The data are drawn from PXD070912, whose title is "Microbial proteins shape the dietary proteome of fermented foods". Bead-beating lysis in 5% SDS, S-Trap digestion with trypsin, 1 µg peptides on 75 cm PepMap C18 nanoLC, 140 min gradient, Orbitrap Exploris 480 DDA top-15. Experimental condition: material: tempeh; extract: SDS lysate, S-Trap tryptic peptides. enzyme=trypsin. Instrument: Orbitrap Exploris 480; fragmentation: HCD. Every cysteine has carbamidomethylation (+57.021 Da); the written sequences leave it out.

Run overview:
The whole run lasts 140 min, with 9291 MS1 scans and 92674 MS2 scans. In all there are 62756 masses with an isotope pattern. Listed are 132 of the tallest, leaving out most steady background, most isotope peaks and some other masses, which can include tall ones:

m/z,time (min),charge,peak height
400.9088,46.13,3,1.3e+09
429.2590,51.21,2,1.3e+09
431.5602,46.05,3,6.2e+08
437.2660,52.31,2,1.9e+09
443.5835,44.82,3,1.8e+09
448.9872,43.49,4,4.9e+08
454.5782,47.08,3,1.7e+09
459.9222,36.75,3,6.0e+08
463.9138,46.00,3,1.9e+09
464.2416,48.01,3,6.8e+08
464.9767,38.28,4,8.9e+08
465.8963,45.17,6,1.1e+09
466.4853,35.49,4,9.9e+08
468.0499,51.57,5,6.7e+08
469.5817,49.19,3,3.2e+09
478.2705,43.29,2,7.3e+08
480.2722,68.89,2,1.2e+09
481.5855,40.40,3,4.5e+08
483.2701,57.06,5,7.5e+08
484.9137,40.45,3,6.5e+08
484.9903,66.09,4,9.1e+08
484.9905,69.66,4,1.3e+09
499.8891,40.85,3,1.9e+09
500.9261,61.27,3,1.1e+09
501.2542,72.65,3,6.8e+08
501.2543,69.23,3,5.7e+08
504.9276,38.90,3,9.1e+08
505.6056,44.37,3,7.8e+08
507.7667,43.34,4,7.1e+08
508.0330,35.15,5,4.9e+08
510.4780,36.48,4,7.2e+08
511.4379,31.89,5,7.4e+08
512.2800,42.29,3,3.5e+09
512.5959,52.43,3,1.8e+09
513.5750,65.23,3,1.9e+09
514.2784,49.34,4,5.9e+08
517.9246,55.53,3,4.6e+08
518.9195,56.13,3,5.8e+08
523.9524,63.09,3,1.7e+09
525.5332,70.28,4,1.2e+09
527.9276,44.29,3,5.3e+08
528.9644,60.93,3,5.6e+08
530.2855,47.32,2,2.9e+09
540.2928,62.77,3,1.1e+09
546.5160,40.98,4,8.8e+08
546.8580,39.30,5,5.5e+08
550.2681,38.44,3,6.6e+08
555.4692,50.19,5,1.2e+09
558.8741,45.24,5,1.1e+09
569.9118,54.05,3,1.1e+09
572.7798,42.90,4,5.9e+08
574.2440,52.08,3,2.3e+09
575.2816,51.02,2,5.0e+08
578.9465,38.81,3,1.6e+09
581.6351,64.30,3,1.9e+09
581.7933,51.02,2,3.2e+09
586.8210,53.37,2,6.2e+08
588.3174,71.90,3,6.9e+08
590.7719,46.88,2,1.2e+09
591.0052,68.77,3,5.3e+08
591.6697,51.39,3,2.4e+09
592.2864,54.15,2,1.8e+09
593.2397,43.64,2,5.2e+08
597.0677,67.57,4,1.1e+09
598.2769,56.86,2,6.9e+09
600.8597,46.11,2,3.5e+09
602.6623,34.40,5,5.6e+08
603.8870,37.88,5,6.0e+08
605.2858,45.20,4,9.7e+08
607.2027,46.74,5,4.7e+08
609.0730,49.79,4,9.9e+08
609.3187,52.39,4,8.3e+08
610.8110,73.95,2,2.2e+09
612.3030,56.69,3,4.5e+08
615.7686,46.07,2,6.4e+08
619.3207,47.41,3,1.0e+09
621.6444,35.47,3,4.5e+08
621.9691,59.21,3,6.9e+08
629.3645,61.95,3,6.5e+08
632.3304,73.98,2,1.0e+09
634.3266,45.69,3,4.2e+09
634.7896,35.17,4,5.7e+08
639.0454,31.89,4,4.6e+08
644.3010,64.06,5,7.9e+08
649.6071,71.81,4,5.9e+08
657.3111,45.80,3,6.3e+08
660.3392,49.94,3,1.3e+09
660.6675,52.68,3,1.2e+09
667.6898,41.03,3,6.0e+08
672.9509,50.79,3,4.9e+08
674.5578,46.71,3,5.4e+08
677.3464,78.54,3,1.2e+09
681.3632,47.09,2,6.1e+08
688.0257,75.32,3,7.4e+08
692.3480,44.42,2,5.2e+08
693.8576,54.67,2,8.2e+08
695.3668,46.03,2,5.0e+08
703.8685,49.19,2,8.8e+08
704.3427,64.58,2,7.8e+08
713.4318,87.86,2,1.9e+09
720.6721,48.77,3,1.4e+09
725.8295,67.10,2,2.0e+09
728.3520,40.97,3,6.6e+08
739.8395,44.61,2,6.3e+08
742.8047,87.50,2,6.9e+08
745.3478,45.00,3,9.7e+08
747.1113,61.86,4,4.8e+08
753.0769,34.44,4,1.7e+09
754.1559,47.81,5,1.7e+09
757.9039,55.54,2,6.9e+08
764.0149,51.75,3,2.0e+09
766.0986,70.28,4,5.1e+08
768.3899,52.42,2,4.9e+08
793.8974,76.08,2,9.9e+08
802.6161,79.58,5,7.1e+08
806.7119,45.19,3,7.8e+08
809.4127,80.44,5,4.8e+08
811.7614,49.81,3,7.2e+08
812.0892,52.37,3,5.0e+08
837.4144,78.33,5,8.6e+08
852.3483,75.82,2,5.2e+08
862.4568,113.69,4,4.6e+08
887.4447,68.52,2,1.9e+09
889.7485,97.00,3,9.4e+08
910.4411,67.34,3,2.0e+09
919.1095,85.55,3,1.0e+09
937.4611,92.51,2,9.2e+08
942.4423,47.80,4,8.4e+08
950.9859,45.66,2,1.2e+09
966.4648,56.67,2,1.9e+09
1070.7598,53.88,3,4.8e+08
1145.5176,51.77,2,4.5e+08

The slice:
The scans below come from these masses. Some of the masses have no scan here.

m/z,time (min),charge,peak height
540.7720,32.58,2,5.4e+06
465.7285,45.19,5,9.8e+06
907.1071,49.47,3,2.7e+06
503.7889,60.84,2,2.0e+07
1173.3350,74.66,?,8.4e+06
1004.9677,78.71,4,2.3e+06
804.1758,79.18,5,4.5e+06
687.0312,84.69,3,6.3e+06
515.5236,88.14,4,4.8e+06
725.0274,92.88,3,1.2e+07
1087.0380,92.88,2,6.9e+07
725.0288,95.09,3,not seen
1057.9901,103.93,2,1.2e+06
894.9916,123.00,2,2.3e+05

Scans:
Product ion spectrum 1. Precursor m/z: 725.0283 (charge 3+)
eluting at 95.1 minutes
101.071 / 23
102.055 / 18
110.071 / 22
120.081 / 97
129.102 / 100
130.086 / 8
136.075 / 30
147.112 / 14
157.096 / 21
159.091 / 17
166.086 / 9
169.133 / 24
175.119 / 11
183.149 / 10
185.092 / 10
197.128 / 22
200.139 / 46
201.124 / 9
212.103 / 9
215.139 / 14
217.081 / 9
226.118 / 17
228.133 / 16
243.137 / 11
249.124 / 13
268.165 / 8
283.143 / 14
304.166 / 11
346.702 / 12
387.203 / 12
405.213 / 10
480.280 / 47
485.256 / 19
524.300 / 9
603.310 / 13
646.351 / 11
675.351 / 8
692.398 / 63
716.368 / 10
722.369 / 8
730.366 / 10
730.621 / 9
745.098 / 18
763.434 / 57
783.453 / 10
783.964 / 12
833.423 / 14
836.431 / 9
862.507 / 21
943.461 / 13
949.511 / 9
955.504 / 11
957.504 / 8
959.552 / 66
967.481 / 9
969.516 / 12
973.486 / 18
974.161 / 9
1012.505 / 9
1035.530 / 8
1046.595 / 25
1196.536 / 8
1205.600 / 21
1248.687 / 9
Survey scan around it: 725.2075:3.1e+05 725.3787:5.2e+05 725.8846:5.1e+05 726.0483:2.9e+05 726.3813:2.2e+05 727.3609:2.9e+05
Ion assignments: 102.055: E immonium; 120.081: F immonium; 129.102: a2; 130.086: y1-NH3; 136.075: Y immonium; 147.112: y1; 157.096: b2; 169.133: internal-PV-CO; 185.092: internal-SP; 197.128: internal-PV; 215.139: internal-TL; 249.124: internal-FT; 268.165: internal-PVA; 304.166: b3; 346.702: y6++; 387.203: b4-H2O; 405.213: b4; 480.280: y9++; 524.300: y4; 692.398: y6; 763.434: y7; 862.507: y8; 959.552: y9; 1046.595: y10; 1248.687: y12
Interpretation: GVFTFEDETTSPVAPATLYK 0.99

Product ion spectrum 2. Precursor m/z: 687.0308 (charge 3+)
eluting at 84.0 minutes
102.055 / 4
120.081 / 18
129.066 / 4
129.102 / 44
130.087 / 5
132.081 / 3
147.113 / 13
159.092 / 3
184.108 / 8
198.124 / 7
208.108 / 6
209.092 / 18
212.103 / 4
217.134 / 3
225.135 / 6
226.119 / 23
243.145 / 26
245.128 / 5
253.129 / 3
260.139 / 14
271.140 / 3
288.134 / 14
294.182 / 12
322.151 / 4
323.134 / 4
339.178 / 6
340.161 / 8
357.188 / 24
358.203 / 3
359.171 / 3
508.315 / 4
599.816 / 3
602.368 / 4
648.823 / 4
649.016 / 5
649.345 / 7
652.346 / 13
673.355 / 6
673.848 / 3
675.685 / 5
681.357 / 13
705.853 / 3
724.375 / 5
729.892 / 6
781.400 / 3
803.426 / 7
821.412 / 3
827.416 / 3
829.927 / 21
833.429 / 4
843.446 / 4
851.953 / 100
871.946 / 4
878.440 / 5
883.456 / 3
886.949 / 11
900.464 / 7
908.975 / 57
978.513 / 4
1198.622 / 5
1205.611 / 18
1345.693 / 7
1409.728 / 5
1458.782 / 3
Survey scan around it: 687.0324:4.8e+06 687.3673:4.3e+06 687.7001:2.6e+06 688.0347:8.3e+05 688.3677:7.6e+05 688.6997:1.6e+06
Ion assignments: 102.055: E immonium; 120.081: F immonium; 129.102: y1-H2O; 130.087: y1-NH3; 147.113: y1; 184.108: internal-NP-CO; 212.103: internal-NP; 217.134: internal-PF-CO; 225.135: b2-H2O; 226.119: b2-NH3; 243.145: b2; 245.128: internal-PF; 294.182: y2; 339.178: b3-H2O; 340.161: b3-NH3; 357.188: b3; 359.171: internal-NPF; 508.315: y4; 599.816: y10++; 649.016: y16+++; 649.345: y16+++ isotope; 673.355: y11++; 681.357: prec-NH3+++; 729.892: y12++; 803.426: y13++; 843.446: b7-H2O; 851.953: y14++; 883.456: b15++; 908.975: y15++; 1198.622: y10; 1345.693: y11; 1458.782: y12
Interpretation: NKNPFLFGSNRFETLFK 0.99

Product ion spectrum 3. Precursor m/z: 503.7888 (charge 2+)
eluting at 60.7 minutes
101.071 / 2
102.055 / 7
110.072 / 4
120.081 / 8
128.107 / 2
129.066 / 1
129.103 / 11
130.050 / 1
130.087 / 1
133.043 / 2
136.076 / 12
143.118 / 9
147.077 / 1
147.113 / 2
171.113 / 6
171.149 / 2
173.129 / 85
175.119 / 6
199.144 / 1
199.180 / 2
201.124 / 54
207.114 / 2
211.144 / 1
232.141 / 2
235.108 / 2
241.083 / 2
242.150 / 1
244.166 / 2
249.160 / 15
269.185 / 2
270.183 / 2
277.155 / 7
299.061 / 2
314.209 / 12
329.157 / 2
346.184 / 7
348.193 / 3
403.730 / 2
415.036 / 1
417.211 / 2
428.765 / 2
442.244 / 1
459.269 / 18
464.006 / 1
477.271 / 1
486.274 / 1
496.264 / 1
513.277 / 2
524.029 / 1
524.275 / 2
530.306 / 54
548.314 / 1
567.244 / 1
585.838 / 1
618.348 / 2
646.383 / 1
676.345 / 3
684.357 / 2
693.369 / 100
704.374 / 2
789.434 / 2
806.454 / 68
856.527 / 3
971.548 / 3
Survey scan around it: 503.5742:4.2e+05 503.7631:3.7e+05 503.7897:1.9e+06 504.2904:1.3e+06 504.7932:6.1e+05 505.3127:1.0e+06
Ion assignments: 136.076: Y immonium; 173.129: a2; 175.119: y1; 201.124: b2; 207.114: internal-YA-CO; 232.141: y2; 235.108: internal-YA; 249.160: internal-IY-CO; 277.155: internal-IY; 314.209: b3; 329.157: y3-NH3; 346.184: y3; 348.193: internal-IYA; 403.730: y7++; 442.244: y4-NH3; 459.269: y4; 477.271: b4; 513.277: y5-NH3; 530.306: y5; 548.314: b5; 676.345: y6-NH3; 693.369: y6; 789.434: y7-NH3; 806.454: y7
Interpretation: SIIYALNGR 0.99

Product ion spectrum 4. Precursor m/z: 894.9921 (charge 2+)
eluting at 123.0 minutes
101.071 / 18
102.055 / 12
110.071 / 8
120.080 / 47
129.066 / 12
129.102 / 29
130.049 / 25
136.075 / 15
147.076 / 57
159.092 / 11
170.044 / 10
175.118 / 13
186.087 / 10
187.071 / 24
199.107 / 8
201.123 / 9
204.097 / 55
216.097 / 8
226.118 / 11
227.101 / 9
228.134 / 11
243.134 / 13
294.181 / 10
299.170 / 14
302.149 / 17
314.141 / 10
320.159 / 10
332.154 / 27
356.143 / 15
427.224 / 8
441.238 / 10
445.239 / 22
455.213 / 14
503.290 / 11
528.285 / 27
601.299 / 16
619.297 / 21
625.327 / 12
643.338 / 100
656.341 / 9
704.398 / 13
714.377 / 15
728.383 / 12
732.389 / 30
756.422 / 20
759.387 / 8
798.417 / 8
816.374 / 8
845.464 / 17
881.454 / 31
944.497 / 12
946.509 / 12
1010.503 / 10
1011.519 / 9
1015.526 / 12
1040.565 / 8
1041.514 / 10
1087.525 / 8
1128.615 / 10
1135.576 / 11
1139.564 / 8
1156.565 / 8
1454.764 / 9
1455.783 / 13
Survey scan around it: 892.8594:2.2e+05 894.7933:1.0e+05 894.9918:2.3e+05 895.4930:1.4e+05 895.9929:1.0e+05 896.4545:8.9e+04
Ion assignments: 101.071: Q immonium; 102.055: E immonium; 120.080: F immonium; 129.066: y1-H2O; 130.049: y1-NH3; 147.076: y1; 186.087: y2-H2O; 187.071: y2-NH3; 199.107: internal-PT; 201.123: internal-SL; 204.097: y2; 243.134: internal-LE; 299.170: internal-LGAG; 302.149: b3-H2O; 320.159: b3; 332.154: y4; 445.239: y5; 601.299: b6-H2O; 625.327: y7-H2O; 643.338: y7; 704.398: a7; 714.377: b7-H2O; 732.389: b7; 756.422: y8; 845.464: b8; 944.497: y10; 946.509: b9; 1040.565: y11-NH3; 1128.615: b11-H2O
Interpretation: ATFLEGIITSLPTLGAGQ 0.99

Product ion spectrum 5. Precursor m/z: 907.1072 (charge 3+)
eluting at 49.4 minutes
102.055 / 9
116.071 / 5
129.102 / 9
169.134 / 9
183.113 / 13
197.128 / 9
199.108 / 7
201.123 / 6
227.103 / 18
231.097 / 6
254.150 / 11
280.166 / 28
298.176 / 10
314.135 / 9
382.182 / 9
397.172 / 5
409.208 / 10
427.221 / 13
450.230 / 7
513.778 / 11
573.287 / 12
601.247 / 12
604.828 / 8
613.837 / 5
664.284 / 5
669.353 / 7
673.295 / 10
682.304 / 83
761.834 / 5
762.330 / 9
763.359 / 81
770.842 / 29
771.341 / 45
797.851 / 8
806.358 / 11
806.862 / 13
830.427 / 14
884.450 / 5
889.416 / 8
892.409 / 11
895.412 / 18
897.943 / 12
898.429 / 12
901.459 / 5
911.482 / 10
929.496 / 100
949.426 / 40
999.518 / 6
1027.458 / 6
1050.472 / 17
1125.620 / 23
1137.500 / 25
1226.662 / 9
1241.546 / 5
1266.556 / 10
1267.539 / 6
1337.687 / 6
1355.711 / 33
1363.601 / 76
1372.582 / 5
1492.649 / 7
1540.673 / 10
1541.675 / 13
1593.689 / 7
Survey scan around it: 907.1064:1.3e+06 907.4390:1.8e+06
Ion assignments: 102.055: E immonium; 129.102: a2; 169.134: internal-VP-CO; 183.113: internal-TV-H2O; 197.128: internal-VP; 199.108: internal-EP-CO; 201.123: internal-TV; 227.103: internal-EP; 231.097: internal-TE; 280.166: internal-PVT-H2O; 298.176: internal-PVT; 314.135: internal-PES; 382.182: y7++; 427.221: internal-PVTE; 450.230: y4; 513.778: b10++; 601.247: internal-PESTGE; 604.828: b12-H2O++; 613.837: b12++; 669.353: b13-H2O++; 673.295: y13-H2O++; 682.304: y13++; 763.359: y7; 830.427: b8; 892.409: y8; 895.412: y17++; 911.482: b9-H2O; 929.496: b9; 949.426: y9; 1050.472: y10; 1125.620: b11; 1137.500: y11; 1226.662: b12; 1266.556: y12; 1337.687: b13-H2O; 1355.711: b13; 1363.601: y13; 1492.649: y14; 1593.689: y15
Interpretation: VGTVKSEEVPVTEPESTGEPSESTSR via the M+1 peak 0.98

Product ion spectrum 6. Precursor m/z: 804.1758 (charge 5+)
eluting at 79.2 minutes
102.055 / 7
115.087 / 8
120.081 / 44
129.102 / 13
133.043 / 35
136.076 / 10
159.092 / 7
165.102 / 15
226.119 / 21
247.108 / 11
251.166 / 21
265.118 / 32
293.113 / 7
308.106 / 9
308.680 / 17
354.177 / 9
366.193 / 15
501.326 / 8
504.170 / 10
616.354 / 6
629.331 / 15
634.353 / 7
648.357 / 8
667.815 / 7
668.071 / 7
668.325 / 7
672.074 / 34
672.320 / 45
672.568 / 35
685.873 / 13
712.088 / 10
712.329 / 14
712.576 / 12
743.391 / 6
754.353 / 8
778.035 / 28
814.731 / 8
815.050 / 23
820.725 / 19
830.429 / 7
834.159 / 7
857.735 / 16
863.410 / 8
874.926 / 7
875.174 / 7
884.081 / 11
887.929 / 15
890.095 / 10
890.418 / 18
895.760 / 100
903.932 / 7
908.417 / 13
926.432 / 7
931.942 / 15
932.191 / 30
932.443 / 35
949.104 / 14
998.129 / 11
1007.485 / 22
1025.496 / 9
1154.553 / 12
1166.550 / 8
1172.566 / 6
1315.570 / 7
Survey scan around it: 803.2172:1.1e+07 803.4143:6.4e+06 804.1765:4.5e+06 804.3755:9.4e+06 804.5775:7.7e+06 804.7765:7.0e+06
Ion assignments: 102.055: a1; 120.081: F immonium; 133.043: C(cam) immonium; 136.076: Y immonium; 226.119: internal-PQ; 251.166: y4++; 265.118: a2; 293.113: b2; 308.106: internal-FC; 308.680: y5++; 354.177: internal-PQQ; 366.193: y6++; 501.326: y4; 504.170: b4-H2O; 616.354: y5; 629.331: y11++; 685.873: y12++; 743.391: y13++; 754.353: y19+++; 778.035: y20+++; 820.725: y21+++; 863.410: y22+++; 887.929: y15++; 895.760: y23+++; 908.417: b7-H2O; 926.432: b7; 949.104: y24+++; 998.129: y25+++; 1007.485: b8-H2O; 1025.496: b8; 1154.553: b9-H2O; 1166.550: y20++; 1172.566: b9; 1315.570: b10-NH3
Interpretation: EYNDYKLVFCPQQAEDNKCEDIGIQIDDDGIRR 0.99

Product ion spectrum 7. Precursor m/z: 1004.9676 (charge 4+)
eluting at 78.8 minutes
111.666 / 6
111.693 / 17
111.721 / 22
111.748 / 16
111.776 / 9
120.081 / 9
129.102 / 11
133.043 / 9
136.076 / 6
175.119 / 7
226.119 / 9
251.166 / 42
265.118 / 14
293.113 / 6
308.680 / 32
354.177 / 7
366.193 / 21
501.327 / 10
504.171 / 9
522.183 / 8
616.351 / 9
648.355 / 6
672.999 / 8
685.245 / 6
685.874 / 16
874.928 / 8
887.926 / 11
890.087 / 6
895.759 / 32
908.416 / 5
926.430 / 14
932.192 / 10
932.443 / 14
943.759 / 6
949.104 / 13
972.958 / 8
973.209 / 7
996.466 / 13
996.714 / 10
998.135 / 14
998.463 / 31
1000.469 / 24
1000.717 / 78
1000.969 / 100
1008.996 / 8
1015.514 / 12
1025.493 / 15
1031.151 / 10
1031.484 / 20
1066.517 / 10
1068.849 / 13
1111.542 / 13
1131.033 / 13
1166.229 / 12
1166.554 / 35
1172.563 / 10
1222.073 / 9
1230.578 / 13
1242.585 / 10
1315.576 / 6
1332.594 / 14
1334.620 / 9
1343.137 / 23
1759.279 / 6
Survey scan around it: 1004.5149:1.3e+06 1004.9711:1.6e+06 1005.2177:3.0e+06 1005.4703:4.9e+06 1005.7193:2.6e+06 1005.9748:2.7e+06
The same neutral mass as scan 6, at another charge and at about the same time. The peaks in common include that scan's y5++, y6++, y12++, y15++, y20++, y23+++, y24+++ and y25+++.
Ion assignments: 120.081: F immonium; 133.043: C(cam) immonium; 136.076: Y immonium; 175.119: y1; 226.119: internal-PQ; 251.166: y4++; 265.118: a2; 293.113: b2; 308.680: y5++; 354.177: internal-PQQ; 366.193: y6++; 501.327: y4; 504.171: b4-H2O; 522.183: b4; 616.351: y5; 672.999: y17+++; 685.245: b5; 685.874: y12++; 887.926: y15++; 895.759: y23+++; 908.416: b7-H2O; 926.430: b7; 949.104: y24+++; 998.135: y25+++; 998.463: y25+++ isotope; 1000.469: prec-H2O++++; 1000.717: prec-NH3++++; 1000.969: prec-NH3++++ isotope; 1008.996: y17++; 1025.493: b8; 1031.151: y26+++; 1031.484: y26+++ isotope; 1066.517: y18++; 1068.849: y27+++; 1111.542: y28+++; 1131.033: y19++; 1166.554: y20++; 1172.563: b9; 1222.073: y21-NH3++; 1230.578: y21++; 1315.576: b10-NH3; 1332.594: b10; 1334.620: y23-NH3++; 1343.137: y23++
Interpretation: EYNDYKLVFCPQQAEDNKCEDIGIQIDDDGIRR 0.99

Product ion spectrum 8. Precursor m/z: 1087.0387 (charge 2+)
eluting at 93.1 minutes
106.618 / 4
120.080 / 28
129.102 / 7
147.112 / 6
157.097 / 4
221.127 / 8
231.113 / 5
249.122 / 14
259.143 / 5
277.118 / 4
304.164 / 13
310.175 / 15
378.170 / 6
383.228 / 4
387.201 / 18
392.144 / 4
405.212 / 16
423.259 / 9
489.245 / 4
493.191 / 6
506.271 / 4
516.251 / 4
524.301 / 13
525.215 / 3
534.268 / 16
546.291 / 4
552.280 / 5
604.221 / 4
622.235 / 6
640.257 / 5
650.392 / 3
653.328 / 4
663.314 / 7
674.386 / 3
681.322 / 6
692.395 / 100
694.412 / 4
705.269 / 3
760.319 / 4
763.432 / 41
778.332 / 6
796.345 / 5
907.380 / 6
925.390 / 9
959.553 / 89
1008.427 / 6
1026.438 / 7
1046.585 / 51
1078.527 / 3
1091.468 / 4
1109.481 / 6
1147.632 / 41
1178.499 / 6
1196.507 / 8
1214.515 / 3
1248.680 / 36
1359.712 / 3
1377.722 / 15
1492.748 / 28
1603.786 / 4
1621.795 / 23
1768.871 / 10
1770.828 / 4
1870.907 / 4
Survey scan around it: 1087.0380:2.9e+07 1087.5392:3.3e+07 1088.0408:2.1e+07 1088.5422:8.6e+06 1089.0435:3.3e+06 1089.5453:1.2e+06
The same neutral mass as scan 1, in a different charge state, but 2 min earlier. The peaks in common include scan 1's b4, y1, y4, y6, y7, y9, y10 and y12.
Ion assignments: 120.080: F immonium; 129.102: a2; 147.112: y1; 157.097: b2; 221.127: internal-FT-CO; 231.113: internal-FT-H2O; 249.122: internal-FT; 277.118: internal-FE; 304.164: b3; 310.175: y2; 383.228: internal-PATL; 387.201: b4-H2O; 392.144: internal-FED; 405.212: b4; 423.259: y3; 493.191: internal-TFED; 524.301: y4; 534.268: b5-H2O; 546.291: internal-PATLY; 552.280: b5; 653.328: a6; 663.314: b6-H2O; 674.386: y6-H2O; 681.322: b6; 692.395: y6; 763.432: y7; 778.332: b7-H2O; 796.345: b7; 907.380: b8-H2O; 925.390: b8; 959.553: y9; 1008.427: b9-H2O; 1026.438: b9; 1046.585: y10; 1078.527: prec-NH3++; 1109.481: b10-H2O; 1147.632: y11; 1196.507: b11-H2O; 1214.515: b11; 1248.680: y12; 1359.712: y13-H2O; 1377.722: y13; 1492.748: y14; 1603.786: y15-H2O; 1621.795: y15; 1768.871: y16
Interpretation: GVFTFEDETTSPVAPATLYK 0.99

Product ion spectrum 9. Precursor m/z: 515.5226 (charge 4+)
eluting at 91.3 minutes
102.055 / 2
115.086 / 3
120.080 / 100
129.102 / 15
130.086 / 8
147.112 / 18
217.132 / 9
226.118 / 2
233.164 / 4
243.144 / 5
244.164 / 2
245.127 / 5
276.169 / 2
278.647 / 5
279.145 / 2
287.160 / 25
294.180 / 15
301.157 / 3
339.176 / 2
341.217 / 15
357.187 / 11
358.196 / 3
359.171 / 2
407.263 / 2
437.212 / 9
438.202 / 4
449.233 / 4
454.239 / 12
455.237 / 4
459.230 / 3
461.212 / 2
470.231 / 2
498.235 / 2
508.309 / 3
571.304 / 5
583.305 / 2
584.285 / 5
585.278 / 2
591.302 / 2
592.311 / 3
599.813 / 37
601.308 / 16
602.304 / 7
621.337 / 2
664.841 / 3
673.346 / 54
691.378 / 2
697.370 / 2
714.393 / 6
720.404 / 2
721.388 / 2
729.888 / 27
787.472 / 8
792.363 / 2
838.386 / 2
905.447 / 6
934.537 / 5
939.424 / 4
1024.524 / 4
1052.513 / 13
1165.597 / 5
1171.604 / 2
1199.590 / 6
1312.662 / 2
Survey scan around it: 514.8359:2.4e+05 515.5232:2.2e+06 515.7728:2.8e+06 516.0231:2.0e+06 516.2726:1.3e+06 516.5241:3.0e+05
The same neutral mass as scan 2, at another charge, but 7 min later. Shared peaks include scan 2's b2, b3, y1, y2, y4, y10++, y11++ and y12++.
Ion assignments: 102.055: E immonium; 120.080: F immonium; 129.102: y1-H2O; 130.086: y1-NH3; 147.112: y1; 217.132: internal-PF-CO; 226.118: b2-NH3; 243.144: b2; 245.127: internal-PF; 276.169: y2-H2O; 294.180: y2; 301.157: b5++; 339.176: b3-H2O; 357.187: b3; 359.171: internal-NPF; 407.263: y3; 437.212: b4-NH3; 449.233: y11+++; 454.239: b4; 508.309: y4; 571.304: y9++; 584.285: b5-NH3; 591.302: y10-NH3++; 599.813: y10++; 601.308: b5; 673.346: y11++; 697.370: b6-NH3; 714.393: b6; 729.888: y12++
Interpretation: NKNPFLFGSNRFETLFK 0.99

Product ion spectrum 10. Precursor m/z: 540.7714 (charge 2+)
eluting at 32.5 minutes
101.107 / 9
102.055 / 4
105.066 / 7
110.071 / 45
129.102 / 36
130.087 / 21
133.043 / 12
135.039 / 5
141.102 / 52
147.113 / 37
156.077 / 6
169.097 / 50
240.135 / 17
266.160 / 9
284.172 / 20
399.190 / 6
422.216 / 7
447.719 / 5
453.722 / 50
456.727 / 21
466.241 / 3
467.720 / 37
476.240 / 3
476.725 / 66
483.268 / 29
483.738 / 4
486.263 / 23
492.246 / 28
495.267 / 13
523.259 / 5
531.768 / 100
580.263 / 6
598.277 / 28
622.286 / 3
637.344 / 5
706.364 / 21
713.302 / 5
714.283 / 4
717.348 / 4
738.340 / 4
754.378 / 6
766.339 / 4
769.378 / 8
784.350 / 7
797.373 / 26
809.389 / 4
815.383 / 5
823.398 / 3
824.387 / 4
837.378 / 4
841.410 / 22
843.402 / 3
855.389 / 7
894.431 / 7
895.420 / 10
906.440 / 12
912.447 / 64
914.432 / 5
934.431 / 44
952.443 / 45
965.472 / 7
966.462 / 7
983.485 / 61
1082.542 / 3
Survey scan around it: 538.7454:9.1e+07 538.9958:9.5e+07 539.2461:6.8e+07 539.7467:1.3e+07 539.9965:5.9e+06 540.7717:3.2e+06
Ion assignments: 101.107: K immonium; 110.071: H immonium; 129.102: y1-H2O; 130.087: y1-NH3; 133.043: C(cam) immonium; 141.102: a2; 147.113: y1; 169.097: b2; 240.135: b3; 266.160: y2-H2O; 284.172: y2; 399.190: b8++; 447.719: y8-H2O++; 456.727: y8++; 466.241: b5-NH3; 467.720: b9++; 483.268: b5; 483.738: y9-NH3++; 492.246: y9++; 531.768: prec-H2O++; 598.277: y5; 637.344: b7; 754.378: y6; 769.378: a8; 797.373: b8; 823.398: y7-H2O; 824.387: y7-NH3; 841.410: y7; 894.431: y8-H2O; 895.420: y8-NH3; 906.440: a9; 912.447: y8; 934.431: b9; 965.472: y9-H2O; 966.462: y9-NH3; 983.485: y9
Interpretation: PAASRPGCHK 0.99

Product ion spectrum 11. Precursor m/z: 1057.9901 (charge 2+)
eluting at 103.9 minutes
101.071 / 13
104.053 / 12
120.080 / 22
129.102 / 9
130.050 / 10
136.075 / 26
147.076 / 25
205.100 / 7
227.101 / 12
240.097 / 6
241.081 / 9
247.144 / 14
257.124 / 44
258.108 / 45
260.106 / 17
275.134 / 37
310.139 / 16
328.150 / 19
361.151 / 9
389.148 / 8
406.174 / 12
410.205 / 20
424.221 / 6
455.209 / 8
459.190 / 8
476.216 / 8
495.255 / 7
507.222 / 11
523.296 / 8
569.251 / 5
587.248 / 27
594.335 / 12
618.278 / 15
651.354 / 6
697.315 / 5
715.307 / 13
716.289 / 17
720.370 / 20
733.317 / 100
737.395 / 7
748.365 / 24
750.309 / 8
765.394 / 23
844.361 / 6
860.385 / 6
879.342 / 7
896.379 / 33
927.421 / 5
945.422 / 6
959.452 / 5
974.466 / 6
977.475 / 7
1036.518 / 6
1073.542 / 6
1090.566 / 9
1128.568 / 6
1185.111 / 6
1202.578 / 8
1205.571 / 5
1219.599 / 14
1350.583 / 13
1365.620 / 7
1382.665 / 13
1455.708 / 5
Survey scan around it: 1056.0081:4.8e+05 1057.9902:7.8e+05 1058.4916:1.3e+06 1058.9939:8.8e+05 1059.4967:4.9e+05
Ion assignments: 101.071: Q immonium; 104.053: M immonium; 120.080: F immonium; 130.050: y1-NH3; 136.075: Y immonium; 147.076: y1; 227.101: internal-PE; 247.144: b2; 257.124: y2-H2O; 258.108: y2-NH3; 260.106: internal-MQ; 275.134: y2; 310.139: internal-PET-H2O; 328.150: internal-PET; 361.151: internal-TMQ; 389.148: y3-NH3; 406.174: y3; 410.205: b3; 424.221: internal-FYL; 459.190: internal-PETM; 507.222: y4; 523.296: b4; 587.248: internal-PETMQ; 594.335: b5; 618.278: internal-PDIEY; 651.354: b6; 715.307: y6-H2O; 716.289: y6-NH3; 733.317: y6; 737.395: a7; 748.365: b7-NH3; 765.394: b7; 879.342: y7-NH3; 896.379: y7; 959.452: b9-H2O; 977.475: b9; 1073.542: b10-NH3; 1090.566: b10; 1202.578: b11-NH3; 1219.599: b11; 1350.583: y11; 1365.620: b12-NH3; 1382.665: b12
Interpretation: VFYLAGNPDIEYPETMQQ 0.99

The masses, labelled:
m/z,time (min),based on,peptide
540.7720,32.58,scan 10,PAASRPGCHK
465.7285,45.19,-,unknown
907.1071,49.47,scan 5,VGTVKSEEVPVTEPESTGEPSESTSR via the M+1 peak
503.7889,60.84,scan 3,SIIYALNGR
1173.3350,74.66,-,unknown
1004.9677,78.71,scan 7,EYNDYKLVFCPQQAEDNKCEDIGIQIDDDGIRR
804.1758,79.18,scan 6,EYNDYKLVFCPQQAEDNKCEDIGIQIDDDGIRR
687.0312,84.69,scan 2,NKNPFLFGSNRFETLFK
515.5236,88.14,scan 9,NKNPFLFGSNRFETLFK
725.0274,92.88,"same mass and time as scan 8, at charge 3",GVFTFEDETTSPVAPATLYK
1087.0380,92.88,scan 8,GVFTFEDETTSPVAPATLYK
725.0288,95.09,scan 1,GVFTFEDETTSPVAPATLYK
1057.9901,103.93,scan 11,VFYLAGNPDIEYPETMQQ
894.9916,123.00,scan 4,ATFLEGIITSLPTLGAGQ